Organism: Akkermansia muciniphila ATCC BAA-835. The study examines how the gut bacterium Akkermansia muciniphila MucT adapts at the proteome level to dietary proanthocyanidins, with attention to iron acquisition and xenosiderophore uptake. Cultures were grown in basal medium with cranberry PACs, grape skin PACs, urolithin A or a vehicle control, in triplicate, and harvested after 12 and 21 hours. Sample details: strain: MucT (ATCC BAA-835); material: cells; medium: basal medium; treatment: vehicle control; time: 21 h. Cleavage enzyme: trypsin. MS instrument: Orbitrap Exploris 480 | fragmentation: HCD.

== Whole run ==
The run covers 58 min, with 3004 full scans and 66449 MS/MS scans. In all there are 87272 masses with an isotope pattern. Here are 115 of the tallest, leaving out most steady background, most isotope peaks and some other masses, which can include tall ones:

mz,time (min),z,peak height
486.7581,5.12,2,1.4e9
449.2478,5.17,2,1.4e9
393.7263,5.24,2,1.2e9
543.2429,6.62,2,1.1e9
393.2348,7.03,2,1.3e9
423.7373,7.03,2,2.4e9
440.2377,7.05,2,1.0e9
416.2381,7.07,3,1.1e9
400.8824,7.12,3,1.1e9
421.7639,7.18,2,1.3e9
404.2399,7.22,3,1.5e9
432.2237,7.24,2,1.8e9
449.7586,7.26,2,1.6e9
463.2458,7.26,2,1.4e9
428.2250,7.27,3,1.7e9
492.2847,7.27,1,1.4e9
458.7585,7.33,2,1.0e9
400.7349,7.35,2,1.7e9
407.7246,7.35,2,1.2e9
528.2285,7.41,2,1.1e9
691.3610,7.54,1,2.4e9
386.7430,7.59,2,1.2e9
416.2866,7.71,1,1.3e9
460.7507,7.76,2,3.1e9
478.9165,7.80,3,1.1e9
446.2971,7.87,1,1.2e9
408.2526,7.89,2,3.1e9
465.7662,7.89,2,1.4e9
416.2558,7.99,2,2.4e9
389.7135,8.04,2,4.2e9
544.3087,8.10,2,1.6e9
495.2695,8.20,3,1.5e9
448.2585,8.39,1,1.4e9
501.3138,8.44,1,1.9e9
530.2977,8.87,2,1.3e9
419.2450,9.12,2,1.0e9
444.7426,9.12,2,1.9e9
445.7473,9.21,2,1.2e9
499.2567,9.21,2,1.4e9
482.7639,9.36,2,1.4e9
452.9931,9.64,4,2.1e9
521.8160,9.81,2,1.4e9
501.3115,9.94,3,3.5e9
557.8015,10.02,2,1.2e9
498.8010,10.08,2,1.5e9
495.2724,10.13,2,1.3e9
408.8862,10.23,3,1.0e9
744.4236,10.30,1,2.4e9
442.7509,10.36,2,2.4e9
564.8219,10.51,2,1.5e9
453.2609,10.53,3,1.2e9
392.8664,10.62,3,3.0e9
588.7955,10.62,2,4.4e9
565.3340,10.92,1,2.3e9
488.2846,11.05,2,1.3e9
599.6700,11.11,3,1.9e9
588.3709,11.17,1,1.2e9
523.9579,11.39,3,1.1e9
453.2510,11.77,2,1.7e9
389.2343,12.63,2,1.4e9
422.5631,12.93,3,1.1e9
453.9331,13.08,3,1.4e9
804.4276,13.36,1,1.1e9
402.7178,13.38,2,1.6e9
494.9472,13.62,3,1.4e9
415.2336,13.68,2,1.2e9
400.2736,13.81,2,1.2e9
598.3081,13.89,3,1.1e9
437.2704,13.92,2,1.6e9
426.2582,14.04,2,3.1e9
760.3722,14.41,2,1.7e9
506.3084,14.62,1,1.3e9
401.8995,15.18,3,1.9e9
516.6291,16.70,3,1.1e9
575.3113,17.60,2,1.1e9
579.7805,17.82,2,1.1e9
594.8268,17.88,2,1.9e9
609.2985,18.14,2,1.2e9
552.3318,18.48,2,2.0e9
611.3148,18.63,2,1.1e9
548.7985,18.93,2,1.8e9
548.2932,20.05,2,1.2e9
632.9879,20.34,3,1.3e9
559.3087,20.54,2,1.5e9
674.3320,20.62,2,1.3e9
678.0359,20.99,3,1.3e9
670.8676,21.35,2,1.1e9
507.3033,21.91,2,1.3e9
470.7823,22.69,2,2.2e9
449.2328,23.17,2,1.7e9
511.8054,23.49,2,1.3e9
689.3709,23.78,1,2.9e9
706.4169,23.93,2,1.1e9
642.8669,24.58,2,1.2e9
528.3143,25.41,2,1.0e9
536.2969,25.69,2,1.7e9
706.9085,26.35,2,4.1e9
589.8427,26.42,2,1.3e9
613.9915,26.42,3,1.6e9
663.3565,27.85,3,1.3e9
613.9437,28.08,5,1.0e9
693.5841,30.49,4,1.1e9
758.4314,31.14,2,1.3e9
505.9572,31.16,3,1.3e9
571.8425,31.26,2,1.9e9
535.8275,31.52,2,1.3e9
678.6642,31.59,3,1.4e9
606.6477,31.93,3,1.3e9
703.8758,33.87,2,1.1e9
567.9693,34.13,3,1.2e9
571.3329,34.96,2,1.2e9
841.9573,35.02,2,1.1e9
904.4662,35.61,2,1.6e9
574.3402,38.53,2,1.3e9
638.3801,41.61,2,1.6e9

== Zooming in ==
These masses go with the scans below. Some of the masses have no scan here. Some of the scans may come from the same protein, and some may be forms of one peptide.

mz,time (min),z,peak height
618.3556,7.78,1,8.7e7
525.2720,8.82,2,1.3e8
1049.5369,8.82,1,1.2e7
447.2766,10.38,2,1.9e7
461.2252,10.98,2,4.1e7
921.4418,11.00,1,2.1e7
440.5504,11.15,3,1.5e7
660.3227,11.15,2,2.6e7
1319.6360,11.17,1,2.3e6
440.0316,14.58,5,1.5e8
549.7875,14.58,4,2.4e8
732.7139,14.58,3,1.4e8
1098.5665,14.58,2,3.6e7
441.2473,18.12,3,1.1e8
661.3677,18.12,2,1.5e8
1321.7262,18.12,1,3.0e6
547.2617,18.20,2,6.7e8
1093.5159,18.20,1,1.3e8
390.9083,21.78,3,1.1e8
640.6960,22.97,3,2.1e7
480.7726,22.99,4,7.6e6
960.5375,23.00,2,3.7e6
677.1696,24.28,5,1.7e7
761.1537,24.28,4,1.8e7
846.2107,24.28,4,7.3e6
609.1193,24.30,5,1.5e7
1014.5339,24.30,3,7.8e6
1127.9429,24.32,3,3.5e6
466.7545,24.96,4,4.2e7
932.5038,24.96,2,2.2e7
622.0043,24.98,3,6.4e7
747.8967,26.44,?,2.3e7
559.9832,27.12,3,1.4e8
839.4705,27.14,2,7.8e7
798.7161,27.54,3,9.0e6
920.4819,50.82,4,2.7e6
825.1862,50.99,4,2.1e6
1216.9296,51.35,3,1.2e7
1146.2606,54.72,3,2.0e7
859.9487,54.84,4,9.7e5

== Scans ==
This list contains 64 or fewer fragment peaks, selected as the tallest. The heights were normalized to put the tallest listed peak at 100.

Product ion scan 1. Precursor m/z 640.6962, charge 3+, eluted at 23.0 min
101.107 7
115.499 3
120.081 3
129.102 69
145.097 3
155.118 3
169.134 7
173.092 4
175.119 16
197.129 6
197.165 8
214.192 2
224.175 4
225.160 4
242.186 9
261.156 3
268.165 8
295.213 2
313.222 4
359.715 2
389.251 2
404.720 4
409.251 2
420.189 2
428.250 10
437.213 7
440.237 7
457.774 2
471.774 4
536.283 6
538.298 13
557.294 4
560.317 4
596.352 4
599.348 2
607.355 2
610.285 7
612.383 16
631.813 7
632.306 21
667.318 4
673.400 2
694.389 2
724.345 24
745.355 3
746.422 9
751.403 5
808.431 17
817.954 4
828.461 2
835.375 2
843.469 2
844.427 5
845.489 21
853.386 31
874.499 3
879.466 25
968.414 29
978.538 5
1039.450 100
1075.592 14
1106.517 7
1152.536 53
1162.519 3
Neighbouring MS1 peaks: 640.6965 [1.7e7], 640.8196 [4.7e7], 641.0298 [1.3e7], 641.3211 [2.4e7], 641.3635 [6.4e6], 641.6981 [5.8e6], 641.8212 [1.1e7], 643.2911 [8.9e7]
Peaks accounted for: {"261.156": "y_2 +NK", "389.251": "y_3 +K", "607.355": "y_5 +AF", "694.389": "y_6 +S", "751.403": "y_7 +G", "808.431": "y_8 +G", "404.720": "y_8²⁺", "879.466": "y_9 +A", "440.237": "y_9²⁺", "978.538": "y_10 +V", "1075.592": "y_11 +P", "538.298": "y_11²⁺", "817.954": "y_16²⁺", "874.499": "y_17²⁺ +I", "173.092": "b_2 +AT", "599.348": "b_6", "746.422": "b_7 +F", "845.489": "b_8 +V", "471.774": "b_9²⁺ +P", "129.102": "y_1-H2O", "268.165": "b_3-H2O", "828.461": "b_8-NH3", "145.097": "a_2", "101.107": "immonium K", "120.081": "immonium F"}
Top candidate: ATIANKFVPVAGGSAFKNK (0.99)
Looks chimeric with: KLADEGMVFDR (2+), giving y_1 175.119, b_2 242.186, b_3 313.222, b_4 428.250, y_3 437.213, y_4 536.283, b_5 557.294, y_5 667.318, y_6 724.345, b_7 745.355, b_8 844.427, y_7 853.386, y_8 968.414, y_9 1039.450, b_10 1106.517, y_10 1152.536

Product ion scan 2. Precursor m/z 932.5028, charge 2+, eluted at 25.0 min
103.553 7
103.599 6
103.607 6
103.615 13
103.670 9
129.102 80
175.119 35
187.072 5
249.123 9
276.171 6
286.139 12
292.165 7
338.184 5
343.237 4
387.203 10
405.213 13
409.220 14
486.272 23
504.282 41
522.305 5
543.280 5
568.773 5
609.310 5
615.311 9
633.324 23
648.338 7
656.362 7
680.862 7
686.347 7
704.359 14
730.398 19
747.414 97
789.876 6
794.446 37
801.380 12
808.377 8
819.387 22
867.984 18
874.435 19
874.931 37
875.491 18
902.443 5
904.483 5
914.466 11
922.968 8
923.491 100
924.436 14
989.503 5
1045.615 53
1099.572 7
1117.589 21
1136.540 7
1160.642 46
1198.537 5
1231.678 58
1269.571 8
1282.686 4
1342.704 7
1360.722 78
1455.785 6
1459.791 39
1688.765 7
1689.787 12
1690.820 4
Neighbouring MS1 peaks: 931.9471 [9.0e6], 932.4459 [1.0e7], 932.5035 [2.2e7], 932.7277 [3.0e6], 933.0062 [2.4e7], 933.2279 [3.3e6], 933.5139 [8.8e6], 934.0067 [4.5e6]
Peaks accounted for: {"175.119": "y_1 +R", "338.184": "y_2 +Y", "409.220": "y_3 +A", "522.305": "y_4 +I", "747.414": "y_6 +PQ", "1045.615": "y_9 +IGK", "1160.642": "y_10 +D", "1231.678": "y_11 +A", "1360.722": "y_12 +E", "680.862": "y_12²⁺", "1459.791": "y_13 +V", "730.398": "y_13²⁺", "794.446": "y_14²⁺ +K", "867.984": "y_15²⁺ +F", "405.213": "b_3 +EFK", "504.282": "b_4 +V", "633.324": "b_5 +E", "704.359": "b_6 +A", "819.387": "b_7 +D", "989.503": "b_9 +IG", "1117.589": "b_10 +K", "1342.704": "b_12 +PQ", "1455.785": "b_13 +I", "387.203": "b_3-H2O", "486.272": "b_4-H2O", "615.311": "b_5-H2O", "686.347": "b_6-H2O", "801.380": "b_7-H2O", "914.466": "b_8-H2O", "1099.572": "b_10-H2O", "249.123": "a_2", "923.491": "precursor-H2O²⁺", "187.072": "int(AD)", "276.171": "int(FK)", "286.139": "int(DIG)"}
Top candidate: EFKVEADIGKPQIAYR (0.99)

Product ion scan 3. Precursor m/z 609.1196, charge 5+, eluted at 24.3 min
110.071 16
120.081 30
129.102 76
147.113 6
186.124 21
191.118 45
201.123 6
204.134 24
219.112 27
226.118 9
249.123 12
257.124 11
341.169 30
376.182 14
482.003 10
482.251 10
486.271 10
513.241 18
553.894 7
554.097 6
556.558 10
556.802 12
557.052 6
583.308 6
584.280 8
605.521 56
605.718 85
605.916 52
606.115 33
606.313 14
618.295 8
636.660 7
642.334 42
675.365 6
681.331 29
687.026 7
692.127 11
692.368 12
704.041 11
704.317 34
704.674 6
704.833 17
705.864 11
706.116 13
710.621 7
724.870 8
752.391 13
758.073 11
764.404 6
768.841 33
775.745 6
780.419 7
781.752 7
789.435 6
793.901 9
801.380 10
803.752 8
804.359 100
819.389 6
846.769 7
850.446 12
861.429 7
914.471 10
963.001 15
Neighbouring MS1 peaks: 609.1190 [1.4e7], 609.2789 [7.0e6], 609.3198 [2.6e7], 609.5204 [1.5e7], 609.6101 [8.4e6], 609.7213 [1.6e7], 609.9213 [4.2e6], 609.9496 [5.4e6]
Peaks accounted for: {"147.113": "y_1 +K", "204.134": "y_2 +G", "376.182": "y_4 +GD", "513.241": "y_5 +H", "257.124": "y_5²⁺", "584.280": "y_6 +A", "681.331": "y_7 +P", "341.169": "y_7²⁺", "793.901": "y_15²⁺", "850.446": "y_16²⁺ +I", "914.471": "y_17²⁺ +Q", "963.001": "y_18²⁺ +P", "642.334": "y_18³⁺", "704.041": "y_20³⁺ +GK", "803.752": "y_23³⁺ +ADI", "846.769": "y_24³⁺ +E", "553.894": "y_26⁵⁺ +KV", "583.308": "y_27⁵⁺ +F", "819.389": "b_7", "129.102": "y_1-H2O", "186.124": "y_2-H2O", "486.271": "b_4-H2O", "801.380": "b_7-H2O", "249.123": "a_2", "605.521": "precursor-H2O⁵⁺", "605.718": "precursor-NH3⁵⁺", "226.118": "int(PQ)", "110.071": "immonium H", "120.081": "immonium F", "554.097": "y_26⁵⁺+i", "605.916": "precursor-NH3⁵⁺+i", "606.115": "precursor-NH3⁵⁺+2i", "606.313": "precursor-NH3⁵⁺+3i"}
Top candidate: EFKVEADIGKPQIAYRETITAPAHGDGK (0.99)

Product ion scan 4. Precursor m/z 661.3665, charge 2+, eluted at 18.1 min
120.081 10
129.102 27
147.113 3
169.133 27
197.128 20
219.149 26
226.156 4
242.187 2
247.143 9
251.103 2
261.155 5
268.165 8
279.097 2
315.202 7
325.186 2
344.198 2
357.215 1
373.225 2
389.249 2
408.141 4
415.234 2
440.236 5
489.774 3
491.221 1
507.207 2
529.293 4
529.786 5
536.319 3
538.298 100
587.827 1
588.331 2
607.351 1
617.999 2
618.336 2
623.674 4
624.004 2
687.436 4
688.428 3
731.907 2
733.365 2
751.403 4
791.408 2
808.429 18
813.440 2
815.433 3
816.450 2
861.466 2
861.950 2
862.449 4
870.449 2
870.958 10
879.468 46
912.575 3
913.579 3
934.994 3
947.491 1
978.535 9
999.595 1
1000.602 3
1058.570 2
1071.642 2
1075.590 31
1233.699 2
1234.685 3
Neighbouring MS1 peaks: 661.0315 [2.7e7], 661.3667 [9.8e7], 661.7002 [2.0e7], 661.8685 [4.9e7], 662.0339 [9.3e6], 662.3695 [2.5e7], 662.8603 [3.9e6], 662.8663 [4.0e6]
Against scan 1, the neutral mass is about 598.35 Da lighter. The peaks in common include scan 1's y_5, y_7, y_8, y_9, y_9²⁺, y_10, y_11 and y_11²⁺. Shifted by that mass: that scan's b_8 to 247.143 (b_2 here).
Peaks accounted for: {"147.113": "y_1 +K", "261.155": "y_2 +N", "389.249": "y_3 +K", "536.319": "y_4 +F", "607.351": "y_5 +A", "751.403": "y_7 +GS", "808.429": "y_8 +G", "879.468": "y_9 +A", "440.236": "y_9²⁺", "978.535": "y_10 +V", "489.774": "y_10²⁺", "1075.590": "y_11 +P", "538.298": "y_11²⁺", "587.827": "y_12²⁺ +V", "247.143": "b_2 +FV", "344.198": "b_3 +P", "129.102": "y_1-H2O", "791.408": "y_8-NH3", "861.466": "y_9-H2O", "862.449": "y_9-NH3", "1058.570": "y_11-NH3", "529.293": "y_11-H2O²⁺", "529.786": "y_11-NH3²⁺", "219.149": "a_2", "169.133": "int(VP-CO)", "197.128": "int(VP)", "268.165": "int(PVA)", "325.186": "int(PVAG)", "120.081": "immonium F", "588.331": "y_12²⁺+i"}
Top candidate: FVPVAGGSAFKNK (0.99)
Looks chimeric with: IKDYEVYASPKPFKPAK (3+), giving b_2 242.187, y_3 315.202, b_3 357.215, y_9 999.595, y_11 1233.699

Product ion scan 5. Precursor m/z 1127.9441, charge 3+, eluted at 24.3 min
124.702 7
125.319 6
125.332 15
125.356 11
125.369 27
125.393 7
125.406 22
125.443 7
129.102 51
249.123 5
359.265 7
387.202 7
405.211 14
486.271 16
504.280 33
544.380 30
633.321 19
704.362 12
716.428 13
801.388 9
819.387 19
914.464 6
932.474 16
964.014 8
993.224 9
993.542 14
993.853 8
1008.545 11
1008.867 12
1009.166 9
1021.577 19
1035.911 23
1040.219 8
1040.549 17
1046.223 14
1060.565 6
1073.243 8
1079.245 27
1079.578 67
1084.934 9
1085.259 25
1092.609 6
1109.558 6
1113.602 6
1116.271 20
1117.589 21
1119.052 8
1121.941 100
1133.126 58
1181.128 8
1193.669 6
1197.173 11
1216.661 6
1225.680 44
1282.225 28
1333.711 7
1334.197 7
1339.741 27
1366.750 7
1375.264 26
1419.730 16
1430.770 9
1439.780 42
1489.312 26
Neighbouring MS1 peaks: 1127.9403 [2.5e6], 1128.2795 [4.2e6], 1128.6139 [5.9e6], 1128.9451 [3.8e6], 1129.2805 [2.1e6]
Relative to scan 3, the neutral mass is about 340.25 Da heavier. Recurring here: that scan's b_7. Shifted by that mass, divided by the ion's charge: that scan's y_2 to 544.380 (y_5 here), y_4 to 716.428 (y_7 here), y_7 to 1021.577 (y_10 here), y_15²⁺ to 964.014 (y_18²⁺ here), y_18²⁺ to 1133.126 (y_21²⁺ here).
Peaks accounted for: {"359.265": "y_3 +LVK", "544.380": "y_5 +GK", "716.428": "y_7 +GD", "1021.577": "y_10 +PAH", "1092.609": "y_11 +A", "1193.669": "y_12 +T", "964.014": "y_18²⁺", "1133.126": "y_21²⁺ +PQI", "1197.173": "y_22²⁺ +K", "1225.680": "y_23²⁺ +G", "1282.225": "y_24²⁺ +I", "1339.741": "y_25²⁺ +D", "1375.264": "y_26²⁺ +A", "1439.780": "y_27²⁺ +E", "1489.312": "y_28²⁺ +V", "1035.911": "y_29³⁺ +K", "1084.934": "y_30³⁺ +F", "405.211": "b_3 +EFK", "504.280": "b_4 +V", "633.321": "b_5 +E", "704.362": "b_6 +A", "819.387": "b_7 +D", "932.474": "b_8 +I", "1117.589": "b_10 +GK", "1181.128": "b_21²⁺", "1333.711": "b_24²⁺ +PAH", "1419.730": "b_26²⁺ +GD", "129.102": "y_1-H2O", "1216.661": "y_23-H2O²⁺", "1366.750": "y_26-NH3²⁺", "1430.770": "y_27-H2O²⁺", "387.202": "b_3-H2O", "486.271": "b_4-H2O", "801.388": "b_7-H2O", "914.464": "b_8-H2O", "249.123": "a_2", "1121.941": "precursor-H2O³⁺", "1085.259": "y_30³⁺+i"}
Top candidate: EFKVEADIGKPQIAYRETITAPAHGDGKLVK (0.99)

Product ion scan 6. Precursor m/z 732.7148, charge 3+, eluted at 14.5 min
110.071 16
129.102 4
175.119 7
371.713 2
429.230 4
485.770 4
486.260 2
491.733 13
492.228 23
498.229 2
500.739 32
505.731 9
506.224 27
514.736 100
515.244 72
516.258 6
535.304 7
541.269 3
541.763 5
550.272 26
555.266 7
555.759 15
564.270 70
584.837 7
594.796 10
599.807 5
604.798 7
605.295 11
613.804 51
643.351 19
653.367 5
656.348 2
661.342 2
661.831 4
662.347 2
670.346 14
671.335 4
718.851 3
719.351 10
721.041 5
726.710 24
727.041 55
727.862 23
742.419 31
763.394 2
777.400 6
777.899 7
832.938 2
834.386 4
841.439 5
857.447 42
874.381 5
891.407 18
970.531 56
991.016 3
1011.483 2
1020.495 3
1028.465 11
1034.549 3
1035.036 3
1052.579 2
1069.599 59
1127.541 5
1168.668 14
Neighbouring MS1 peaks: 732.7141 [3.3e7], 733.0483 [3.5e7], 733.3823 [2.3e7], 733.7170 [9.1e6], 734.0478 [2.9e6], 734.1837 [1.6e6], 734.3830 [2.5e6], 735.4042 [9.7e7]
Peaks accounted for: {"175.119": "y_1 +R", "643.351": "y_5", "742.419": "y_6 +V", "371.713": "y_6²⁺", "857.447": "y_7 +D", "429.230": "y_7²⁺", "970.531": "y_8 +I", "485.770": "y_8²⁺", "1069.599": "y_9 +V", "535.304": "y_9²⁺", "1168.668": "y_10 +V", "584.837": "y_10²⁺", "653.367": "y_11²⁺ +H", "991.016": "y_18²⁺", "834.386": "b_8", "891.407": "b_9 +G", "1028.465": "b_10 +H", "514.736": "b_10²⁺", "1127.541": "b_11 +V", "564.270": "b_11²⁺", "613.804": "b_12²⁺ +V", "670.346": "b_13²⁺ +I", "727.862": "b_14²⁺ +D", "777.400": "b_15²⁺ +V", "841.439": "b_16²⁺ +K", "498.229": "y_4-NH3", "1052.579": "y_9-NH3", "874.381": "b_9-NH3", "505.731": "b_10-H2O²⁺", "506.224": "b_10-NH3²⁺", "555.266": "b_11-H2O²⁺", "555.759": "b_11-NH3²⁺", "604.798": "b_12-H2O²⁺", "605.295": "b_12-NH3²⁺", "661.342": "b_13-H2O²⁺", "661.831": "b_13-NH3²⁺", "718.851": "b_14-H2O²⁺", "719.351": "b_14-NH3²⁺", "726.710": "precursor-H2O³⁺", "727.041": "precursor-NH3³⁺", "110.071": "immonium H", "777.899": "b_15²⁺+i"}
Top candidate: QSGGRGQYGHVVIDVKPNER (0.99)

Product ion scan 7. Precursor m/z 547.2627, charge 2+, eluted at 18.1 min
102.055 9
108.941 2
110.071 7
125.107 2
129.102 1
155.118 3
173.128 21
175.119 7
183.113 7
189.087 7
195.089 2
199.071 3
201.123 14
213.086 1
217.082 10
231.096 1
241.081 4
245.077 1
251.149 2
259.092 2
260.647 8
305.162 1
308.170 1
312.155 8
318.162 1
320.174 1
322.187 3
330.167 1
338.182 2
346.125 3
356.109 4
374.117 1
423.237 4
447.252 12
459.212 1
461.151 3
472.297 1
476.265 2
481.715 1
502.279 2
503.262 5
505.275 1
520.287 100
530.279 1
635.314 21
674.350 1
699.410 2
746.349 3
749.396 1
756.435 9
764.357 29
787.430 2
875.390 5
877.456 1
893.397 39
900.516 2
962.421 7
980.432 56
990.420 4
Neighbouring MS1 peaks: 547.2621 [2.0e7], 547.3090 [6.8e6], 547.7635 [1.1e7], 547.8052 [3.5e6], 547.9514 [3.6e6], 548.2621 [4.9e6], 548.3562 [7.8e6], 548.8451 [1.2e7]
Peaks accounted for: {"175.119": "y_1 +R", "322.187": "y_2 +F", "423.237": "y_3 +T", "520.287": "y_4 +P", "260.647": "y_4²⁺", "635.314": "y_5 +D", "318.162": "y_5²⁺", "764.357": "y_6 +E", "893.397": "y_7 +E", "980.432": "y_8 +S", "201.123": "b_2 +LS", "330.167": "b_3 +E", "459.212": "b_4 +E", "305.162": "y_2-NH3", "502.279": "y_4-H2O", "503.262": "y_4-NH3", "746.349": "y_6-H2O", "875.390": "y_7-H2O", "962.421": "y_8-H2O", "481.715": "y_8-H2O²⁺", "183.113": "b_2-H2O", "312.155": "b_3-H2O", "173.128": "a_2", "189.087": "int(SE-CO)", "199.071": "int(SE-H2O)", "213.086": "int(DP)", "217.082": "int(SE)", "231.096": "int(EE-CO)", "241.081": "int(EE-H2O)", "245.077": "int(ED)", "259.092": "int(EE)", "346.125": "int(SEE)", "356.109": "int(EED-H2O)", "374.117": "int(EED)", "461.151": "int(SEED)", "102.055": "immonium E"}
Top candidate: LSEEDPTFR (0.99)

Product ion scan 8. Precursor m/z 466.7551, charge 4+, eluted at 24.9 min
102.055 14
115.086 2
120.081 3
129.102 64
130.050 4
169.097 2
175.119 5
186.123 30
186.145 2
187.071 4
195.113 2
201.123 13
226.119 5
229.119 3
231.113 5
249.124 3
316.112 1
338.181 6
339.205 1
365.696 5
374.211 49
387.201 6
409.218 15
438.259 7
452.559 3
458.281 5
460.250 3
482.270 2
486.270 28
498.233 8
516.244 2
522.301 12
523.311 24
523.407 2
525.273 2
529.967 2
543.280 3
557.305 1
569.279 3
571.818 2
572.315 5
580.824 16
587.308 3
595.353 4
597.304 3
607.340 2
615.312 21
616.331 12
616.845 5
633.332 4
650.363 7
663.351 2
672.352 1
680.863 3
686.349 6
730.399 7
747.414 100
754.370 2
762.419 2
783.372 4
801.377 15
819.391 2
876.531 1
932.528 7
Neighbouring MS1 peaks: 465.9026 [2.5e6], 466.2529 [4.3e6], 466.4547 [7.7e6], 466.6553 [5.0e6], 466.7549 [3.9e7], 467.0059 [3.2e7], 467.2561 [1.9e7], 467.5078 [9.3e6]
Same neutral mass as scan 2, at another charge and at about the same time. Shared peaks include scan 2's b_7, y_1, y_2, y_3, y_4, y_6, y_12²⁺ and y_13²⁺.
Peaks accounted for: {"175.119": "y_1 +R", "338.181": "y_2 +Y", "409.218": "y_3 +A", "522.301": "y_4 +I", "650.363": "y_5 +Q", "747.414": "y_6 +P", "374.211": "y_6²⁺", "438.259": "y_7²⁺ +K", "932.528": "y_8 +G", "523.311": "y_9²⁺ +I", "580.824": "y_10²⁺ +D", "680.863": "y_12²⁺ +EA", "730.399": "y_13²⁺ +V", "529.967": "y_14³⁺ +K", "819.391": "b_7", "365.696": "y_6-NH3²⁺", "571.818": "y_10-H2O²⁺", "572.315": "y_10-NH3²⁺", "607.340": "y_11-H2O²⁺", "672.352": "y_12-NH3²⁺", "387.201": "b_3-H2O", "486.270": "b_4-H2O", "615.312": "b_5-H2O", "686.349": "b_6-H2O", "801.377": "b_7-H2O", "102.055": "a_1", "249.124": "a_2", "186.123": "int(GK)", "187.071": "int(AD)", "201.123": "int(VE-CO)", "226.119": "int(PQ)", "229.119": "int(VE)", "316.112": "int(EAD)", "339.205": "int(PQI)", "120.081": "immonium F"}
Top candidate: EFKVEADIGKPQIAYR (0.99)

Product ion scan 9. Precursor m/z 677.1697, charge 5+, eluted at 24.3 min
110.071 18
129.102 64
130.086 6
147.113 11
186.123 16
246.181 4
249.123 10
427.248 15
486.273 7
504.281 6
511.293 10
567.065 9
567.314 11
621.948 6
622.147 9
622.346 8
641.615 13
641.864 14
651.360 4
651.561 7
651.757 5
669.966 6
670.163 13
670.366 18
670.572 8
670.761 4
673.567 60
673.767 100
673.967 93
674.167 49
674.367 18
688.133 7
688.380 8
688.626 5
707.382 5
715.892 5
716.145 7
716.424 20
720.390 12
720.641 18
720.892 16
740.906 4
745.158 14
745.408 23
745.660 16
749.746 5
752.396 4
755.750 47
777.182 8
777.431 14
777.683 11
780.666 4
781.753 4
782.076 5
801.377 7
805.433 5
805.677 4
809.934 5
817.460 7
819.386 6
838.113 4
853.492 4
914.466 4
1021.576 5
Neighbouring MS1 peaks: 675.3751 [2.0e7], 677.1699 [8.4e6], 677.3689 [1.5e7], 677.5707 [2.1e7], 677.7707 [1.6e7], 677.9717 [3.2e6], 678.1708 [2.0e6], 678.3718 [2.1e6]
Same neutral mass as scan 5, at another charge and at about the same time. Shared peaks include that scan's b_4, b_7, y_7 and y_10.
Peaks accounted for: {"147.113": "y_1 +K", "246.181": "y_2 +V", "716.424": "y_7", "853.492": "y_8 +H", "427.248": "y_8²⁺", "1021.576": "y_10 +PA", "511.293": "y_10²⁺", "755.750": "y_21³⁺", "817.460": "y_23³⁺ +GK", "621.948": "y_29⁵⁺", "651.360": "y_30⁵⁺ +F", "504.281": "b_4", "819.386": "b_7 +EAD", "129.102": "y_1-H2O", "130.086": "y_1-NH3", "486.273": "b_4-H2O", "801.377": "b_7-H2O", "914.466": "b_8-H2O", "249.123": "a_2", "673.567": "precursor-H2O⁵⁺", "673.767": "precursor-NH3⁵⁺", "110.071": "immonium H", "622.147": "y_29⁵⁺+i", "622.346": "y_29⁵⁺+2i", "651.561": "y_30⁵⁺+i", "651.757": "y_30⁵⁺+2i", "673.967": "precursor-NH3⁵⁺+i", "674.167": "precursor-NH3⁵⁺+2i", "674.367": "precursor-NH3⁵⁺+3i"}
Top candidate: EFKVEADIGKPQIAYRETITAPAHGDGKLVK (0.90)

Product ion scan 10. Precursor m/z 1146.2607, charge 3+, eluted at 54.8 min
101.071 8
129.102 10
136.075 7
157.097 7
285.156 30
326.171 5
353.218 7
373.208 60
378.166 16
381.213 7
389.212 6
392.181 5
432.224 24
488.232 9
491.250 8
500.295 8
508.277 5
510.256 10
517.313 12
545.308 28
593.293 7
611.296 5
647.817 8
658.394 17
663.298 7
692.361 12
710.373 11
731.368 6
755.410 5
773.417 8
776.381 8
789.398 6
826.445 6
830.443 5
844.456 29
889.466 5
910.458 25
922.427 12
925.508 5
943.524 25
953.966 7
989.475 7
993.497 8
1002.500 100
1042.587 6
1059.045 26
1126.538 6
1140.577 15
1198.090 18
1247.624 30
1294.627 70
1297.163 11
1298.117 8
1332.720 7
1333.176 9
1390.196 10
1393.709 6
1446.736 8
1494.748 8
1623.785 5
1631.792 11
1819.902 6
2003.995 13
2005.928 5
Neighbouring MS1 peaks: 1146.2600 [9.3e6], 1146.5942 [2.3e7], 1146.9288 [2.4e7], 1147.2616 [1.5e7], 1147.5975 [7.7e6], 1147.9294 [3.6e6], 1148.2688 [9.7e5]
Peaks accounted for: {"373.208": "y_3 +PEK", "488.232": "y_4 +D", "789.398": "y_7 +STL", "989.475": "y_9 +AE", "1126.538": "y_10 +H", "1294.627": "y_12 +PA", "647.817": "y_12²⁺", "1393.709": "y_13 +V", "1494.748": "y_14 +T", "1623.785": "y_15 +E", "1819.902": "y_17 +PV", "910.458": "y_17²⁺", "953.966": "y_18²⁺ +S", "2003.995": "y_19 +P", "1002.500": "y_19²⁺", "1059.045": "y_20²⁺ +L", "1140.577": "y_21²⁺ +Y", "1198.090": "y_22²⁺ +D", "1247.624": "y_23²⁺ +V", "1297.163": "y_24²⁺ +V", "1390.196": "y_26²⁺ +DA", "1446.736": "y_27²⁺ +L", "157.097": "b_2 +GV", "285.156": "b_3 +Q", "432.224": "b_4 +F", "545.308": "b_5 +L", "658.394": "b_6 +L", "773.417": "b_7 +D", "844.456": "b_8 +A", "943.524": "b_9 +V", "1042.587": "b_10 +V", "993.497": "y_19-H2O²⁺", "755.410": "b_7-H2O", "826.445": "b_8-H2O", "925.508": "b_9-H2O", "129.102": "a_2", "517.313": "a_5", "326.171": "int(PVE)", "378.166": "int(VDY)", "381.213": "int(PSPV)", "392.181": "int(DYL)", "491.250": "int(VDYL)", "510.256": "int(PSPVE)", "101.071": "immonium Q", "136.075": "immonium Y"}
Top candidate: GVQFLLDAVVDYLPSPVETVPAHAESTLDPEK (0.99)

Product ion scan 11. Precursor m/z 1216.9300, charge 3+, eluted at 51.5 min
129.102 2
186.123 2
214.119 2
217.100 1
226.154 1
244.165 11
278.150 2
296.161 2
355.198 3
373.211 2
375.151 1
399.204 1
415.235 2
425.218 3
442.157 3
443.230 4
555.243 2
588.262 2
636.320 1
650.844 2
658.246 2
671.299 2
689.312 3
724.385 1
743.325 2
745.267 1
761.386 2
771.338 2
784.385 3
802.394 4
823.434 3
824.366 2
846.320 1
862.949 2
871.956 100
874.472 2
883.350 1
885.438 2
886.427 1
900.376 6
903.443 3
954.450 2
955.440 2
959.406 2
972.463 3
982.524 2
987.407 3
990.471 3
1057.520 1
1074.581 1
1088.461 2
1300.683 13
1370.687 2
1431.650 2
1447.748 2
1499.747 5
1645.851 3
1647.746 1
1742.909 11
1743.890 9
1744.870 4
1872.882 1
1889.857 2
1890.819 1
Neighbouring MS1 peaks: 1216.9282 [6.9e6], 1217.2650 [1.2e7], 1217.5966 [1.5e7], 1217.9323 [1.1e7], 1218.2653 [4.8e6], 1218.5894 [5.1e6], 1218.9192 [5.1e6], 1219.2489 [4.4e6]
Peaks accounted for: {"244.165": "y_2 +PK", "373.211": "y_3 +E", "761.386": "y_7", "874.472": "y_8 +I", "1074.581": "y_10 +TV", "1300.683": "y_12 +PE", "650.844": "y_12²⁺", "1447.748": "y_13 +F", "724.385": "y_13²⁺", "1645.851": "y_15 +PT", "823.434": "y_15²⁺", "1742.909": "y_16 +P", "871.956": "y_16²⁺", "214.119": "b_2 +NV", "588.262": "b_6", "689.312": "b_7 +T", "802.394": "b_8 +I", "903.443": "b_9 +T", "990.471": "b_10 +S", "129.102": "y_1-H2O", "226.154": "y_2-H2O", "355.198": "y_3-H2O", "862.949": "y_16-H2O²⁺", "671.299": "b_7-H2O", "784.385": "b_8-H2O", "885.438": "b_9-H2O", "972.463": "b_10-H2O", "186.123": "a_2", "217.100": "int(IC)", "278.150": "int(PPT-H2O)", "296.161": "int(PPT)", "375.151": "int(TTGD)", "443.230": "int(PPTF)"}
Top candidate: NVTTGDTITSP[+15.9949]DNDICLEPPTFPETVISMAVEPK with an M+1 precursor (0.90)

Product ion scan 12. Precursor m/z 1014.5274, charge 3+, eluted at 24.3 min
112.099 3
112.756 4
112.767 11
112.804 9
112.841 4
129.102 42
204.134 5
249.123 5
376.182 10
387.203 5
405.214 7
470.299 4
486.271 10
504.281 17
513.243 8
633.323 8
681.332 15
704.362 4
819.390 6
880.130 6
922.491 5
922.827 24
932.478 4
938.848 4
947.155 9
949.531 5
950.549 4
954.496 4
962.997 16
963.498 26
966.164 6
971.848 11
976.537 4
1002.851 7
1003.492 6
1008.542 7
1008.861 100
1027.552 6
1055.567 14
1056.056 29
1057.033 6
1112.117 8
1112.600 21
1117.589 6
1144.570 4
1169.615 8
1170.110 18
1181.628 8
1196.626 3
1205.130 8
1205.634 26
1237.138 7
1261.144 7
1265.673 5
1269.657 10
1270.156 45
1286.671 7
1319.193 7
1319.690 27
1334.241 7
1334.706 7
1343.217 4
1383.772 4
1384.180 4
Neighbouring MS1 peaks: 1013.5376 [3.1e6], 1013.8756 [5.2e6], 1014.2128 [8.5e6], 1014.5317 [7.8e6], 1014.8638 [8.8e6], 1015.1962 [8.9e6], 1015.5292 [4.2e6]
Same neutral mass as scan 3, in a different charge state and at about the same time. Shared peaks include scan 3's b_7, y_2, y_4, y_5, y_7 and y_18²⁺.
Peaks accounted for: {"204.134": "y_2 +GK", "376.182": "y_4 +GD", "513.243": "y_5 +H", "681.332": "y_7 +PA", "962.997": "y_18²⁺", "1055.567": "y_20²⁺ +GK", "1169.615": "y_22²⁺ +DI", "1205.130": "y_23²⁺ +A", "1269.657": "y_24²⁺ +E", "1319.193": "y_25²⁺ +V", "922.491": "y_26³⁺ +K", "405.214": "b_3 +EFK", "504.281": "b_4 +V", "633.323": "b_5 +E", "704.362": "b_6 +A", "819.390": "b_7 +D", "932.478": "b_8 +I", "1117.589": "b_10 +GK", "129.102": "y_1-H2O", "954.496": "y_18-NH3²⁺", "1261.144": "y_24-NH3²⁺", "387.203": "b_3-H2O", "486.271": "b_4-H2O", "1196.626": "b_11-H2O", "249.123": "a_2", "1008.861": "precursor-NH3³⁺", "963.498": "y_18²⁺+i", "1170.110": "y_22²⁺+i"}
Top candidate: EFKVEADIGKPQIAYRETITAPAHGDGK (0.90)

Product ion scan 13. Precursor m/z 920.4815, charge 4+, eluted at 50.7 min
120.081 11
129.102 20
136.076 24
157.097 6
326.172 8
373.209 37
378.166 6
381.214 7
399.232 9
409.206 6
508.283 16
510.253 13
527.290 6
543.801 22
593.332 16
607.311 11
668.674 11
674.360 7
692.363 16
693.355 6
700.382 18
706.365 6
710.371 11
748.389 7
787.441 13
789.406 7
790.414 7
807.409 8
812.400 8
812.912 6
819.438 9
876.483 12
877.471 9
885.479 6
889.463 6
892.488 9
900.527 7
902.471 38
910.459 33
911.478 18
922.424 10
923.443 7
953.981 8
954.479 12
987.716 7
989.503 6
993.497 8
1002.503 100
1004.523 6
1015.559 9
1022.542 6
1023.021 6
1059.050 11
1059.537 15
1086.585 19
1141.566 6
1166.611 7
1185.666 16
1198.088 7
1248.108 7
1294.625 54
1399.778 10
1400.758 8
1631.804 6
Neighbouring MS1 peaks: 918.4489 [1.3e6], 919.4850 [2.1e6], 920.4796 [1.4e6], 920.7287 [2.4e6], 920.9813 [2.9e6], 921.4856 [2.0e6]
Against scan 10, the neutral mass is about 242.14 Da heavier. Recurring here: that scan's y_3, y_7, y_12, y_17²⁺, y_18²⁺, y_19²⁺, y_20²⁺ and y_22²⁺. Moved by the same mass: scan 10's b_2 to 399.232 (b_4 here), b_3 to 527.290 (b_5 here), b_4 to 674.360 (b_6 here), b_5 to 787.441 (b_7 here), b_6 to 900.527 (b_8 here).
Peaks accounted for: {"373.209": "y_3 +PEK", "789.406": "y_7", "1294.625": "y_12", "812.400": "y_15²⁺ +ETV", "910.459": "y_17²⁺ +PV", "607.311": "y_17³⁺", "953.981": "y_18²⁺ +S", "1002.503": "y_19²⁺ +P", "668.674": "y_19³⁺", "1059.050": "y_20²⁺ +L", "706.365": "y_20³⁺", "1198.088": "y_22²⁺ +DY", "399.232": "b_4", "527.290": "b_5 +Q", "674.360": "b_6 +F", "787.441": "b_7 +L", "900.527": "b_8 +L", "1015.559": "b_9 +D", "508.283": "b_9²⁺", "1086.585": "b_10 +A", "543.801": "b_10²⁺", "1185.666": "b_11 +V", "593.332": "b_11²⁺", "1399.778": "b_13 +VD", "700.382": "b_13²⁺", "129.102": "y_1-H2O", "993.497": "y_19-H2O²⁺", "1631.804": "y_30-H2O²⁺", "157.097": "int(GV)", "326.172": "int(PVE)", "378.166": "int(VDY)", "381.214": "int(PSPV)", "510.253": "int(PSPVE)", "120.081": "immonium F", "136.076": "immonium Y", "954.479": "y_18²⁺+i"}
Top candidate: NKGVQFLLDAVVDYLPSPVETVPAHAESTLDPEK (0.99)

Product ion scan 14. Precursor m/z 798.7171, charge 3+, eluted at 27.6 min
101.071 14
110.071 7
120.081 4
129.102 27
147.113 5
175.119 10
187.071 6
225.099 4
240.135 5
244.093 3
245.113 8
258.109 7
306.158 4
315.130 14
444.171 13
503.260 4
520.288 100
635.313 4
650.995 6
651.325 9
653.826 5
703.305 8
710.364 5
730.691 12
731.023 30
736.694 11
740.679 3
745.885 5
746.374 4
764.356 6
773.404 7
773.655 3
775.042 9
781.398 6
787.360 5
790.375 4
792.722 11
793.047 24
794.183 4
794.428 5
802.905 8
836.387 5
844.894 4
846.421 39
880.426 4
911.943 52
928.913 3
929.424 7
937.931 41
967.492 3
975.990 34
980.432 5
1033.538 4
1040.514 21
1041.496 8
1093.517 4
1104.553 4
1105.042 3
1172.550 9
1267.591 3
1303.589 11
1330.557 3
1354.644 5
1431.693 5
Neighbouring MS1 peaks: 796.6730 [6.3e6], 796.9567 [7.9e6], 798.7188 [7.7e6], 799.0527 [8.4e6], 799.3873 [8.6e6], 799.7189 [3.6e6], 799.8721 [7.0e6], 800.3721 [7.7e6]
Against scan 7, this peptide measures about 1300.62 Da heavier. The peaks in common include that scan's y_1, y_4, y_5, y_6 and y_8.
Peaks accounted for: {"175.119": "y_1 +R", "520.288": "y_4 +PTF", "635.313": "y_5 +D", "764.356": "y_6 +E", "980.432": "y_8 +SE", "1093.517": "y_9 +L", "653.826": "y_11²⁺ +GR", "710.364": "y_12²⁺ +L", "745.885": "y_13²⁺ +A", "802.905": "y_14²⁺ +N", "846.421": "y_15²⁺ +S", "911.943": "y_16²⁺ +M", "975.990": "y_17²⁺ +K", "1040.514": "y_18²⁺ +E", "736.694": "y_19³⁺ +Q", "775.042": "y_20³⁺ +D", "187.071": "b_2 +AD", "315.130": "b_3 +Q", "444.171": "b_4 +E", "703.305": "b_6 +KM", "651.325": "b_12²⁺", "880.426": "b_16²⁺", "937.931": "b_17²⁺ +D", "503.260": "y_4-NH3", "929.424": "b_17-NH3²⁺", "792.722": "precursor-H2O³⁺", "793.047": "precursor-NH3³⁺", "244.093": "int(DQ)", "258.109": "int(QE)", "101.071": "immonium Q", "120.081": "immonium F"}
Top candidate: ADQEKMSNALGRLSEEDPTFR (0.99)

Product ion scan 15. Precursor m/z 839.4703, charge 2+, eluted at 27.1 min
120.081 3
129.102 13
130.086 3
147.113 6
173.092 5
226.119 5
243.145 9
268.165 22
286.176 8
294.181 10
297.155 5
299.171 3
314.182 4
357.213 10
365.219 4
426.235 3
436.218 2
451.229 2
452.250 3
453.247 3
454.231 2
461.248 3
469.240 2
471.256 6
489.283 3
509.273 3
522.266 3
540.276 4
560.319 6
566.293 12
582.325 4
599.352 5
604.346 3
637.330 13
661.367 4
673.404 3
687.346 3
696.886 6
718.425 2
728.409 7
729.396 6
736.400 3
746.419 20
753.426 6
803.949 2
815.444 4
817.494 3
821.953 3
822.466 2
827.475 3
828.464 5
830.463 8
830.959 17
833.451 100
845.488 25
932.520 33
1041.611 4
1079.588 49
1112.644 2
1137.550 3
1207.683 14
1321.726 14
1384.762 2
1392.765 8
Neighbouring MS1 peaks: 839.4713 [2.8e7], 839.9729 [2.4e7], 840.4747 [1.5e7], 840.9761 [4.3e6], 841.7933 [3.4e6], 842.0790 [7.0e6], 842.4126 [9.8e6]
Relative to scan 1, this peptide measures about 242.14 Da lighter. Shared peaks include that scan's b_2, b_6, b_7 and b_8. Moved by the same mass: that scan's y_3 to 147.113 (y_1 here), y_5 to 365.219 (y_3 here), y_6 to 452.250 (y_4 here), y_7 to 509.273 (y_5 here), y_8 to 566.293 (y_6 here).
Peaks accounted for: {"147.113": "y_1 +K", "294.181": "y_2 +F", "365.219": "y_3 +A", "452.250": "y_4 +S", "509.273": "y_5 +G", "566.293": "y_6 +G", "637.330": "y_7 +A", "736.400": "y_8 +V", "833.451": "y_9 +P", "932.520": "y_10 +V", "1079.588": "y_11 +F", "1207.683": "y_12 +K", "604.346": "y_12²⁺", "1321.726": "y_13 +N", "661.367": "y_13²⁺", "1392.765": "y_14 +A", "696.886": "y_14²⁺", "753.426": "y_15²⁺ +I", "803.949": "y_16²⁺ +T", "173.092": "b_2 +AT", "286.176": "b_3 +I", "357.213": "b_4 +A", "471.256": "b_5 +N", "599.352": "b_6 +K", "746.419": "b_7 +F", "845.488": "b_8 +V", "1041.611": "b_10 +PV", "1112.644": "b_11 +A", "1384.762": "b_15", "129.102": "y_1-H2O", "130.086": "y_1-NH3", "815.444": "y_9-H2O", "268.165": "b_3-H2O", "453.247": "b_5-H2O", "454.231": "b_5-NH3", "582.325": "b_6-NH3", "728.409": "b_7-H2O", "729.396": "b_7-NH3", "827.475": "b_8-H2O", "828.464": "b_8-NH3", "718.425": "a_7", "817.494": "a_8", "830.463": "precursor-H2O²⁺", "830.959": "precursor-NH3²⁺", "243.145": "int(NK)", "299.171": "int(IAN)", "314.182": "int(ANK)", "461.248": "int(ANKF)", "469.240": "int(PVAGGS)", "489.283": "int(NKFV)", "120.081": "immonium F"}
Top candidate: ATIANKFVPVAGGSAFK (0.99)

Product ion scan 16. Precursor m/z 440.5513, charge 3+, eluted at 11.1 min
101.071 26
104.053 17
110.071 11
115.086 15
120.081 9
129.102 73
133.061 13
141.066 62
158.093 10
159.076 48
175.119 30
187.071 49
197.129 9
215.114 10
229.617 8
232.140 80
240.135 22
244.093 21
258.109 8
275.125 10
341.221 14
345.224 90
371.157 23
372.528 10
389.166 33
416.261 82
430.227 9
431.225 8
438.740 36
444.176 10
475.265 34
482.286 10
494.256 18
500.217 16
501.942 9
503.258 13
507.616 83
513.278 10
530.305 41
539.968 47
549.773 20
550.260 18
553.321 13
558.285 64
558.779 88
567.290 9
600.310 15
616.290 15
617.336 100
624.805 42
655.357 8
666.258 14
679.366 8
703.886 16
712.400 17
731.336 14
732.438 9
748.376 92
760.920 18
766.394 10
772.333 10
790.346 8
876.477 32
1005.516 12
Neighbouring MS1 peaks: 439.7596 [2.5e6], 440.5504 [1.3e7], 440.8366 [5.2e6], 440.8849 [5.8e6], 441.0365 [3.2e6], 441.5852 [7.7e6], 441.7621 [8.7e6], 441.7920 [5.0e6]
Relative to scan 14, this peptide measures about 1074.50 Da lighter. Shared peaks include scan 14's b_2, b_4 and y_1. Moved by the same mass, divided by the ion's charge: scan 14's y_17²⁺ to 438.740 (y_8²⁺ here), y_18²⁺ to 503.258 (y_9²⁺ here).
Peaks accounted for: {"175.119": "y_1 +R", "232.140": "y_2 +G", "345.224": "y_3 +L", "416.261": "y_4 +A", "530.305": "y_5 +N", "617.336": "y_6 +S", "748.376": "y_7 +M", "876.477": "y_8 +K", "438.740": "y_8²⁺", "1005.516": "y_9 +E", "503.258": "y_9²⁺", "567.290": "y_10²⁺ +Q", "624.805": "y_11²⁺ +D", "187.071": "b_2 +AD", "444.176": "b_4 +QE", "790.346": "b_7 +KMS", "158.093": "y_1-NH3", "215.114": "y_2-NH3", "513.278": "y_5-NH3", "600.310": "y_6-NH3", "430.227": "y_8-NH3²⁺", "494.256": "y_9-H2O²⁺", "558.285": "y_10-H2O²⁺", "558.779": "y_10-NH3²⁺", "616.290": "y_11-NH3²⁺", "772.333": "b_7-H2O", "159.076": "a_2", "244.093": "int(DQ)", "258.109": "int(QE)", "101.071": "immonium Q", "104.053": "immonium M"}
Top candidate: ADQEKMSNALGR (0.99)

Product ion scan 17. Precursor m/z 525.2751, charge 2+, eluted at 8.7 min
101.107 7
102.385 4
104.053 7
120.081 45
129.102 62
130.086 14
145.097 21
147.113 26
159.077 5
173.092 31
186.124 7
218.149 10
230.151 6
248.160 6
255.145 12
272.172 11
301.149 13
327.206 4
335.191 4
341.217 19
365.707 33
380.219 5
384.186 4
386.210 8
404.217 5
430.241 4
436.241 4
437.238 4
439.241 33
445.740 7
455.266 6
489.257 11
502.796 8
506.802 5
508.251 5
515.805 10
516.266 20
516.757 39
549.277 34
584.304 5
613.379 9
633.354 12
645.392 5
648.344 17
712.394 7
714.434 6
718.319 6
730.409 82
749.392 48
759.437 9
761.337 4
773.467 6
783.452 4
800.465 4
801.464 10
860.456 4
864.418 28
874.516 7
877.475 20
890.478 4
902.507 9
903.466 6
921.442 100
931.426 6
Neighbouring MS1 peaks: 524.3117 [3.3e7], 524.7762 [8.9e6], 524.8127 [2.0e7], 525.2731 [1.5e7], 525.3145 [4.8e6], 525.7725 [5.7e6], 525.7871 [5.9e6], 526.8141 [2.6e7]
Peaks accounted for: {"272.172": "y_2 +PR", "386.210": "y_3 +N", "549.277": "y_4 +Y", "648.344": "y_5 +V", "749.392": "y_6 +T", "864.418": "y_7 +D", "921.442": "y_8 +G", "186.124": "b_2 +KG", "301.149": "b_3 +D", "255.145": "y_2-NH3", "384.186": "b_4-H2O", "761.337": "b_7-NH3", "101.107": "a_1", "516.266": "precursor-H2O²⁺", "516.757": "precursor-NH3²⁺"}
Top candidate: KGDTVYNPR (0.99)

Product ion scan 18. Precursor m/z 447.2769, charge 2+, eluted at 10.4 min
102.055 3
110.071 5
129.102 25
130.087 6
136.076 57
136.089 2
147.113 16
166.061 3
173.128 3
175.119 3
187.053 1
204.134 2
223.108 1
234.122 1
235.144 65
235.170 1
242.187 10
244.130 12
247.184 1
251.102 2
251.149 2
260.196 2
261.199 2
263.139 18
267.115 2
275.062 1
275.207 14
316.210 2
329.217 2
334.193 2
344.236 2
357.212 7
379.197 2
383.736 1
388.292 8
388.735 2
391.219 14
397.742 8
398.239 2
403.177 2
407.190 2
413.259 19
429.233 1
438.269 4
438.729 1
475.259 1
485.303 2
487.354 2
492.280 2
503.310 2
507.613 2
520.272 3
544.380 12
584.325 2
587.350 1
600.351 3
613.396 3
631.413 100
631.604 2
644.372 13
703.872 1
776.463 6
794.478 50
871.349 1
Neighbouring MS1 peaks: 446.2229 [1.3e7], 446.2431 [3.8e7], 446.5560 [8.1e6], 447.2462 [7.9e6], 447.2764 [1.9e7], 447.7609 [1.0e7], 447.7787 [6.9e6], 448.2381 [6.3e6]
Peaks accounted for: {"147.113": "y_1 +K", "275.207": "y_2 +K", "388.292": "y_3 +L", "487.354": "y_4 +V", "544.380": "y_5 +G", "631.413": "y_6 +S", "316.210": "y_6²⁺", "794.478": "y_7 +Y", "397.742": "y_7²⁺", "263.139": "b_2 +VY", "407.190": "b_4 +SG", "129.102": "y_1-H2O", "130.087": "y_1-NH3", "776.463": "y_7-H2O", "388.735": "y_7-H2O²⁺", "235.144": "a_2", "379.197": "a_4", "438.269": "precursor-H2O²⁺", "223.108": "int(YS-CO)", "242.187": "int(LK)", "244.130": "int(SGV)", "251.102": "int(YS)", "357.212": "int(SGVL)", "136.076": "immonium Y"}
Top candidate: VYSGVLKK (0.99)

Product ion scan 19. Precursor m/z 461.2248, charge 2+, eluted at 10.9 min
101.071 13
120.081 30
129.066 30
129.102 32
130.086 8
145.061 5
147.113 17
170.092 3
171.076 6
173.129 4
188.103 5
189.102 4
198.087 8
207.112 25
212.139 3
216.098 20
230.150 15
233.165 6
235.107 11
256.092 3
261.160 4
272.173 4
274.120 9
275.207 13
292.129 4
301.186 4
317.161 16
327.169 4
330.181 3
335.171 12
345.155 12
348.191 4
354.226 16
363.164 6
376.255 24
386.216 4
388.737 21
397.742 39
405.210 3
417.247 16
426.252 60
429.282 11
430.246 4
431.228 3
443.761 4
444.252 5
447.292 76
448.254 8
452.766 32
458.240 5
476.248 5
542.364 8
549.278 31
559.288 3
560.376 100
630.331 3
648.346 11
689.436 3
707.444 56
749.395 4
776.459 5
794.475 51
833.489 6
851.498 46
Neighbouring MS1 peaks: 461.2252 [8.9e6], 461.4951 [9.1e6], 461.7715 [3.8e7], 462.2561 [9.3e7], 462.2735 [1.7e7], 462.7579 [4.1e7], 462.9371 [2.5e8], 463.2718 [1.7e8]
Compared with scan 17, the neutral mass is about 128.10 Da lighter. Shared peaks include scan 17's y_2, y_3, y_4, y_5 and y_6.
Peaks accounted for: {"272.173": "y_2 +PR", "386.216": "y_3 +N", "549.278": "y_4 +Y", "648.346": "y_5 +V", "749.395": "y_6 +T", "256.092": "b_3-H2O", "145.061": "a_2"}
Top candidate: GDTVYNPR (0.90)
Looks chimeric with: AGSFLATKK (2+), giving b_2 129.066, y_1 147.113, b_3 216.098, y_2 275.207, b_4 363.164, y_3 376.255, y_4 447.292, b_5 476.248, y_5 560.376, y_6 707.444, y_7 794.475, y_8 851.498

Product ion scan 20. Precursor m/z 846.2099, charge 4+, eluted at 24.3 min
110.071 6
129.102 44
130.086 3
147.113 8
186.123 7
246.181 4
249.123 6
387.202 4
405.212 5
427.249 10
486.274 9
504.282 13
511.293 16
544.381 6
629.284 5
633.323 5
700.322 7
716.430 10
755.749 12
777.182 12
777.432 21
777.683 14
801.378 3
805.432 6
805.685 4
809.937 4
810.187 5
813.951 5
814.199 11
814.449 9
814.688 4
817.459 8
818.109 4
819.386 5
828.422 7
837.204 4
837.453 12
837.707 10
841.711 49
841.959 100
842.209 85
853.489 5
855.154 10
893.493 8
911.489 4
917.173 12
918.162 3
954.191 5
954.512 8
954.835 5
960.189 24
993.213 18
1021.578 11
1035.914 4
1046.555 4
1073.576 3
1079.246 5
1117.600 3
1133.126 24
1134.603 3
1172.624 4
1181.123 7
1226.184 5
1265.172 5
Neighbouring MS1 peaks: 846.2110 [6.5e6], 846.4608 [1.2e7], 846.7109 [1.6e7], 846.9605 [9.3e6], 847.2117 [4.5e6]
The same neutral mass as scan 5, at another charge and at about the same time. Shared peaks include scan 5's b_7, b_10, b_21²⁺, y_5, y_7, y_10, y_21²⁺ and y_29³⁺.
Peaks accounted for: {"147.113": "y_1 +K", "246.181": "y_2 +V", "544.381": "y_5 +GKL", "716.430": "y_7 +GD", "853.489": "y_8 +H", "427.249": "y_8²⁺", "1021.578": "y_10 +PA", "511.293": "y_10²⁺", "1133.126": "y_21²⁺", "755.749": "y_21³⁺", "817.459": "y_23³⁺ +GK", "855.154": "y_24³⁺ +I", "893.493": "y_25³⁺ +D", "917.173": "y_26³⁺ +A", "960.189": "y_27³⁺ +E", "993.213": "y_28³⁺ +V", "1035.914": "y_29³⁺ +K", "777.182": "y_29⁴⁺", "813.951": "y_30⁴⁺ +F", "405.212": "b_3 +EFK", "504.282": "b_4 +V", "633.323": "b_5 +E", "819.386": "b_7 +AD", "1117.600": "b_10 +IGK", "1181.123": "b_21²⁺", "1265.172": "b_23²⁺ +PA", "1079.246": "b_30³⁺", "129.102": "y_1-H2O", "130.086": "y_1-NH3", "387.202": "b_3-H2O", "486.274": "b_4-H2O", "801.378": "b_7-H2O", "1172.624": "b_21-NH3²⁺", "249.123": "a_2", "841.711": "precursor-H2O⁴⁺", "841.959": "precursor-NH3⁴⁺", "186.123": "int(GK)", "110.071": "immonium H", "777.432": "y_29⁴⁺+i", "777.683": "y_29⁴⁺+2i", "814.199": "y_30⁴⁺+i", "814.449": "y_30⁴⁺+2i", "842.209": "precursor-NH3⁴⁺+i"}
Top candidate: EFKVEADIGKPQIAYRETITAPAHGDGKLVK (0.90)

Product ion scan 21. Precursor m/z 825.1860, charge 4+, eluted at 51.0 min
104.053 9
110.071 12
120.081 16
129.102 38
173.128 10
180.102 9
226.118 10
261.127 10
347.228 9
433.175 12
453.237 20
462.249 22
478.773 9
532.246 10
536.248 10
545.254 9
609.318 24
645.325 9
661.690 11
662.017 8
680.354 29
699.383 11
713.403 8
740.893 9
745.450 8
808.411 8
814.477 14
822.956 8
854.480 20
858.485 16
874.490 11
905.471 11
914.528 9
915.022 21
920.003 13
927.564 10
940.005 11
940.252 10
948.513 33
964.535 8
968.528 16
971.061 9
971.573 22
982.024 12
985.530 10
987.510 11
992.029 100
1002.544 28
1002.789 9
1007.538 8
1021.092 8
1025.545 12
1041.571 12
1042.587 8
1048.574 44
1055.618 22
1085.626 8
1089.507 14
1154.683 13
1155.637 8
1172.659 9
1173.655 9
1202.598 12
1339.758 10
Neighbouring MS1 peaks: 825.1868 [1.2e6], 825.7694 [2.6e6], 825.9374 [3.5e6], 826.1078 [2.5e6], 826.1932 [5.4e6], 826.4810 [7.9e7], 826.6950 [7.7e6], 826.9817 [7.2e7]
Peaks accounted for: {"854.480": "y_14²⁺", "920.003": "y_15²⁺ +M", "948.513": "y_16²⁺ +G", "992.029": "y_17²⁺ +S", "661.690": "y_17³⁺", "1048.574": "y_18²⁺ +I", "699.383": "y_18³⁺", "1155.637": "y_20²⁺ +TL", "1089.507": "b_10", "545.254": "b_10²⁺", "1202.598": "b_11 +L", "940.005": "y_16-NH3²⁺", "536.248": "b_10-H2O²⁺", "104.053": "immonium M", "110.071": "immonium H"}
Top candidate: VKTDEETGQTLISGMGELHLEIIIDRLMR (0.90)
Looks chimeric with: ATMEVILATKIEGLGAEADLVTVK (3+), giving y_3 347.228, b_4 433.175, b_5 532.246, b_6 645.325, y_7 745.450, y_8 874.490, y_10 1002.544, y_12 1172.659

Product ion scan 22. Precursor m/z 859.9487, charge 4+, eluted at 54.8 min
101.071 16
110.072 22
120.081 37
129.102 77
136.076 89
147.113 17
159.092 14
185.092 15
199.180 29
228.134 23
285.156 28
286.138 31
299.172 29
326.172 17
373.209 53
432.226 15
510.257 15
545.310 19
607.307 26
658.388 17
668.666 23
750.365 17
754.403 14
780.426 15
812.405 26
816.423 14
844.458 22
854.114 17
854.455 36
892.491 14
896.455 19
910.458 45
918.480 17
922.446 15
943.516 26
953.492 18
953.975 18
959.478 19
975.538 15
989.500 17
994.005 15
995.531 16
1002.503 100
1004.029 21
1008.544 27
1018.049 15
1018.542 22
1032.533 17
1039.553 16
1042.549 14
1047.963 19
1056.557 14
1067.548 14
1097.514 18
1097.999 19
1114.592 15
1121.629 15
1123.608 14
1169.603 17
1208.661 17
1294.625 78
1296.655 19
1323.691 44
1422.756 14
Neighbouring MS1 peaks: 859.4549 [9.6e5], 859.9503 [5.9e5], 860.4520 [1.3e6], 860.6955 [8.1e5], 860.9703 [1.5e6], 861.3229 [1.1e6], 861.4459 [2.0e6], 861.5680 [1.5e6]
The same neutral mass as scan 10, at another charge and at about the same time. Recurring here: that scan's b_6, b_8, b_9, y_3, y_12, y_17²⁺, y_18²⁺ and y_19²⁺.
Peaks accounted for: {"147.113": "y_1 +K", "373.209": "y_3 +PE", "1294.625": "y_12", "812.405": "y_15²⁺ +ETV", "910.458": "y_17²⁺ +PV", "607.307": "y_17³⁺", "953.975": "y_18²⁺ +S", "1002.503": "y_19²⁺ +P", "668.666": "y_19³⁺", "285.156": "b_3 +GVQ", "432.226": "b_4 +F", "545.310": "b_5 +L", "658.388": "b_6 +L", "844.458": "b_8 +DA", "943.516": "b_9 +V", "129.102": "a_2", "185.092": "int(PS)", "228.134": "int(VQ)", "286.138": "int(DAV)", "326.172": "int(PVE)", "510.257": "int(PSPVE)", "101.071": "immonium Q", "110.072": "immonium H", "120.081": "immonium F", "136.076": "immonium Y"}
Top candidate: GVQFLLDAVVDYLPSPVETVPAHAESTLDPEK (0.90)

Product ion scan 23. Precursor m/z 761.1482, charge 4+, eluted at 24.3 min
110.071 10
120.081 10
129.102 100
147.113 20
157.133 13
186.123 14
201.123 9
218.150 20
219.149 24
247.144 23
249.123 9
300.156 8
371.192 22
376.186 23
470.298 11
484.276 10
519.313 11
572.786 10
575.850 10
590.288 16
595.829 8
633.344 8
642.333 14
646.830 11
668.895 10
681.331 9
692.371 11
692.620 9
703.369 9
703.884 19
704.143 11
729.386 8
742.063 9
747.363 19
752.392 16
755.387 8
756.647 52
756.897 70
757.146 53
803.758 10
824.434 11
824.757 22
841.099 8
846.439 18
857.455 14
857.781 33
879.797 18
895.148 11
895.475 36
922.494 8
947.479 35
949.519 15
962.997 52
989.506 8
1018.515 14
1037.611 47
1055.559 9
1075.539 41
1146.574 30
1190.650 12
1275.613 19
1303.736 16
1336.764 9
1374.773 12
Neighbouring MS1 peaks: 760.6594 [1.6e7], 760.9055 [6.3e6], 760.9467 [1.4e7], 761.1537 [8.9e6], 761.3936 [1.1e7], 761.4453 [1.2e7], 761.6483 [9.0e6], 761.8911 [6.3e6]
Same neutral mass as scan 3, at another charge and at about the same time. Shared peaks include scan 3's y_1, y_4, y_7, y_18²⁺, y_18³⁺ and y_23³⁺.
Peaks accounted for: {"147.113": "y_1 +K", "376.186": "y_4 +GDG", "681.331": "y_7 +PAH", "962.997": "y_18²⁺", "642.333": "y_18³⁺", "1055.559": "y_20²⁺ +GK", "803.758": "y_23³⁺ +ADI", "879.797": "y_25³⁺ +VE", "922.494": "y_26³⁺ +K", "989.506": "b_9", "129.102": "y_1-H2O", "186.123": "y_2-H2O", "590.288": "y_12-NH3²⁺", "1018.515": "y_19-NH3²⁺", "755.387": "b_14-NH3²⁺", "249.123": "a_2", "756.647": "precursor-H2O⁴⁺", "756.897": "precursor-NH3⁴⁺", "300.156": "int(VEA)", "110.071": "immonium H", "120.081": "immonium F", "757.146": "precursor-NH3⁴⁺+i"}
Top candidate: EFKVEADIGKPQIAYRETITAPAHGDGK (0.90)
Looks chimeric with: AIGELPPRDQLLAK (2+), giving y_2 218.150, b_4 371.192, b_5 484.276, b_9 949.519, y_9 1037.611, b_11 1190.650, b_12 1303.736, y_12 1336.764, b_13 1374.773

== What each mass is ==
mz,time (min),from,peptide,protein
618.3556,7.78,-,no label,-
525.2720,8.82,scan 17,KGDTVYNPR,fusA
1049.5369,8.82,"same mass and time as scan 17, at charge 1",KGDTVYNPR,fusA
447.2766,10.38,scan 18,VYSGVLKK,fusA
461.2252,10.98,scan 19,GDTVYNPR,fusA
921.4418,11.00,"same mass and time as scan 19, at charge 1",GDTVYNPR,fusA
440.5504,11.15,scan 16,ADQEKMSNALGR,fusA
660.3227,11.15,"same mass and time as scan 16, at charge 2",ADQEKMSNALGR,fusA
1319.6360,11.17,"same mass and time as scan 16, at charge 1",ADQEKMSNALGR,fusA
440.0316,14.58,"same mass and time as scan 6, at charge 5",QSGGRGQYGHVVIDVKPNER,fusA
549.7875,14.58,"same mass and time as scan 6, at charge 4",QSGGRGQYGHVVIDVKPNER,fusA
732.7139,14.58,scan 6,QSGGRGQYGHVVIDVKPNER,fusA
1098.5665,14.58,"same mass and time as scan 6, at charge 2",QSGGRGQYGHVVIDVKPNER,fusA
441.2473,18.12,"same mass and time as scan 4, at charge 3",FVPVAGGSAFKNK,fusA
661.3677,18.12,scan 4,FVPVAGGSAFKNK,fusA
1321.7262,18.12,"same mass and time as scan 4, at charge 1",FVPVAGGSAFKNK,fusA
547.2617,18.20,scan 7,LSEEDPTFR,fusA
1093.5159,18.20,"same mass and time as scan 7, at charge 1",LSEEDPTFR,fusA
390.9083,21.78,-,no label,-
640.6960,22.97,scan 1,ATIANKFVPVAGGSAFKNK,fusA
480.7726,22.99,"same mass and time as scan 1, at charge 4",ATIANKFVPVAGGSAFKNK,fusA
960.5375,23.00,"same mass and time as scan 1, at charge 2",ATIANKFVPVAGGSAFKNK,fusA
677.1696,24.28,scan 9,EFKVEADIGKPQIAYRETITAPAHGDGKLVK,fusA
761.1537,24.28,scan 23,EFKVEADIGKPQIAYRETITAPAHGDGK,fusA
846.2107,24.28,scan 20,EFKVEADIGKPQIAYRETITAPAHGDGKLVK,fusA
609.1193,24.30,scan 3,EFKVEADIGKPQIAYRETITAPAHGDGK,fusA
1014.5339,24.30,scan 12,EFKVEADIGKPQIAYRETITAPAHGDGK,fusA
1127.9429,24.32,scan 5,EFKVEADIGKPQIAYRETITAPAHGDGKLVK,fusA
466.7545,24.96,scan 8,EFKVEADIGKPQIAYR,fusA
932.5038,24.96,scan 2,EFKVEADIGKPQIAYR,fusA
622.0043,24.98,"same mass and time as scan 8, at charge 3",EFKVEADIGKPQIAYR,fusA
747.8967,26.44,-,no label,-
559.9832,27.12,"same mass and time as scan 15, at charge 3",ATIANKFVPVAGGSAFK,fusA
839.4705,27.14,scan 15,ATIANKFVPVAGGSAFK,fusA
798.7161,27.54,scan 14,ADQEKMSNALGRLSEEDPTFR,fusA
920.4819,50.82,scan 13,NKGVQFLLDAVVDYLPSPVETVPAHAESTLDPEK,fusA
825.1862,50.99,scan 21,VKTDEETGQTLISGMGELHLEIIIDRLMR,fusA
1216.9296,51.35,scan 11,NVTTGDTITSP[+15.9949]DNDICLEPPTFPETVISMAVEPK with an M+1 precursor,fusA
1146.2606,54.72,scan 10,GVQFLLDAVVDYLPSPVETVPAHAESTLDPEK,fusA
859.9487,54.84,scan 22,GVQFLLDAVVDYLPSPVETVPAHAESTLDPEK,fusA

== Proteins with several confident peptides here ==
- Scans 1, 2, 3, 4, 5, 6, 7, 8, 9, 10, 11, 12, 13, 14, 15, 16, 17, 18, 19, 20, 21, 22 and 23: 17 peptides of Elongation factor G (fusA, B2UMU2). These scans cover residues 270-320, 353-368, 405-438 and 441-541 of its 715 residues.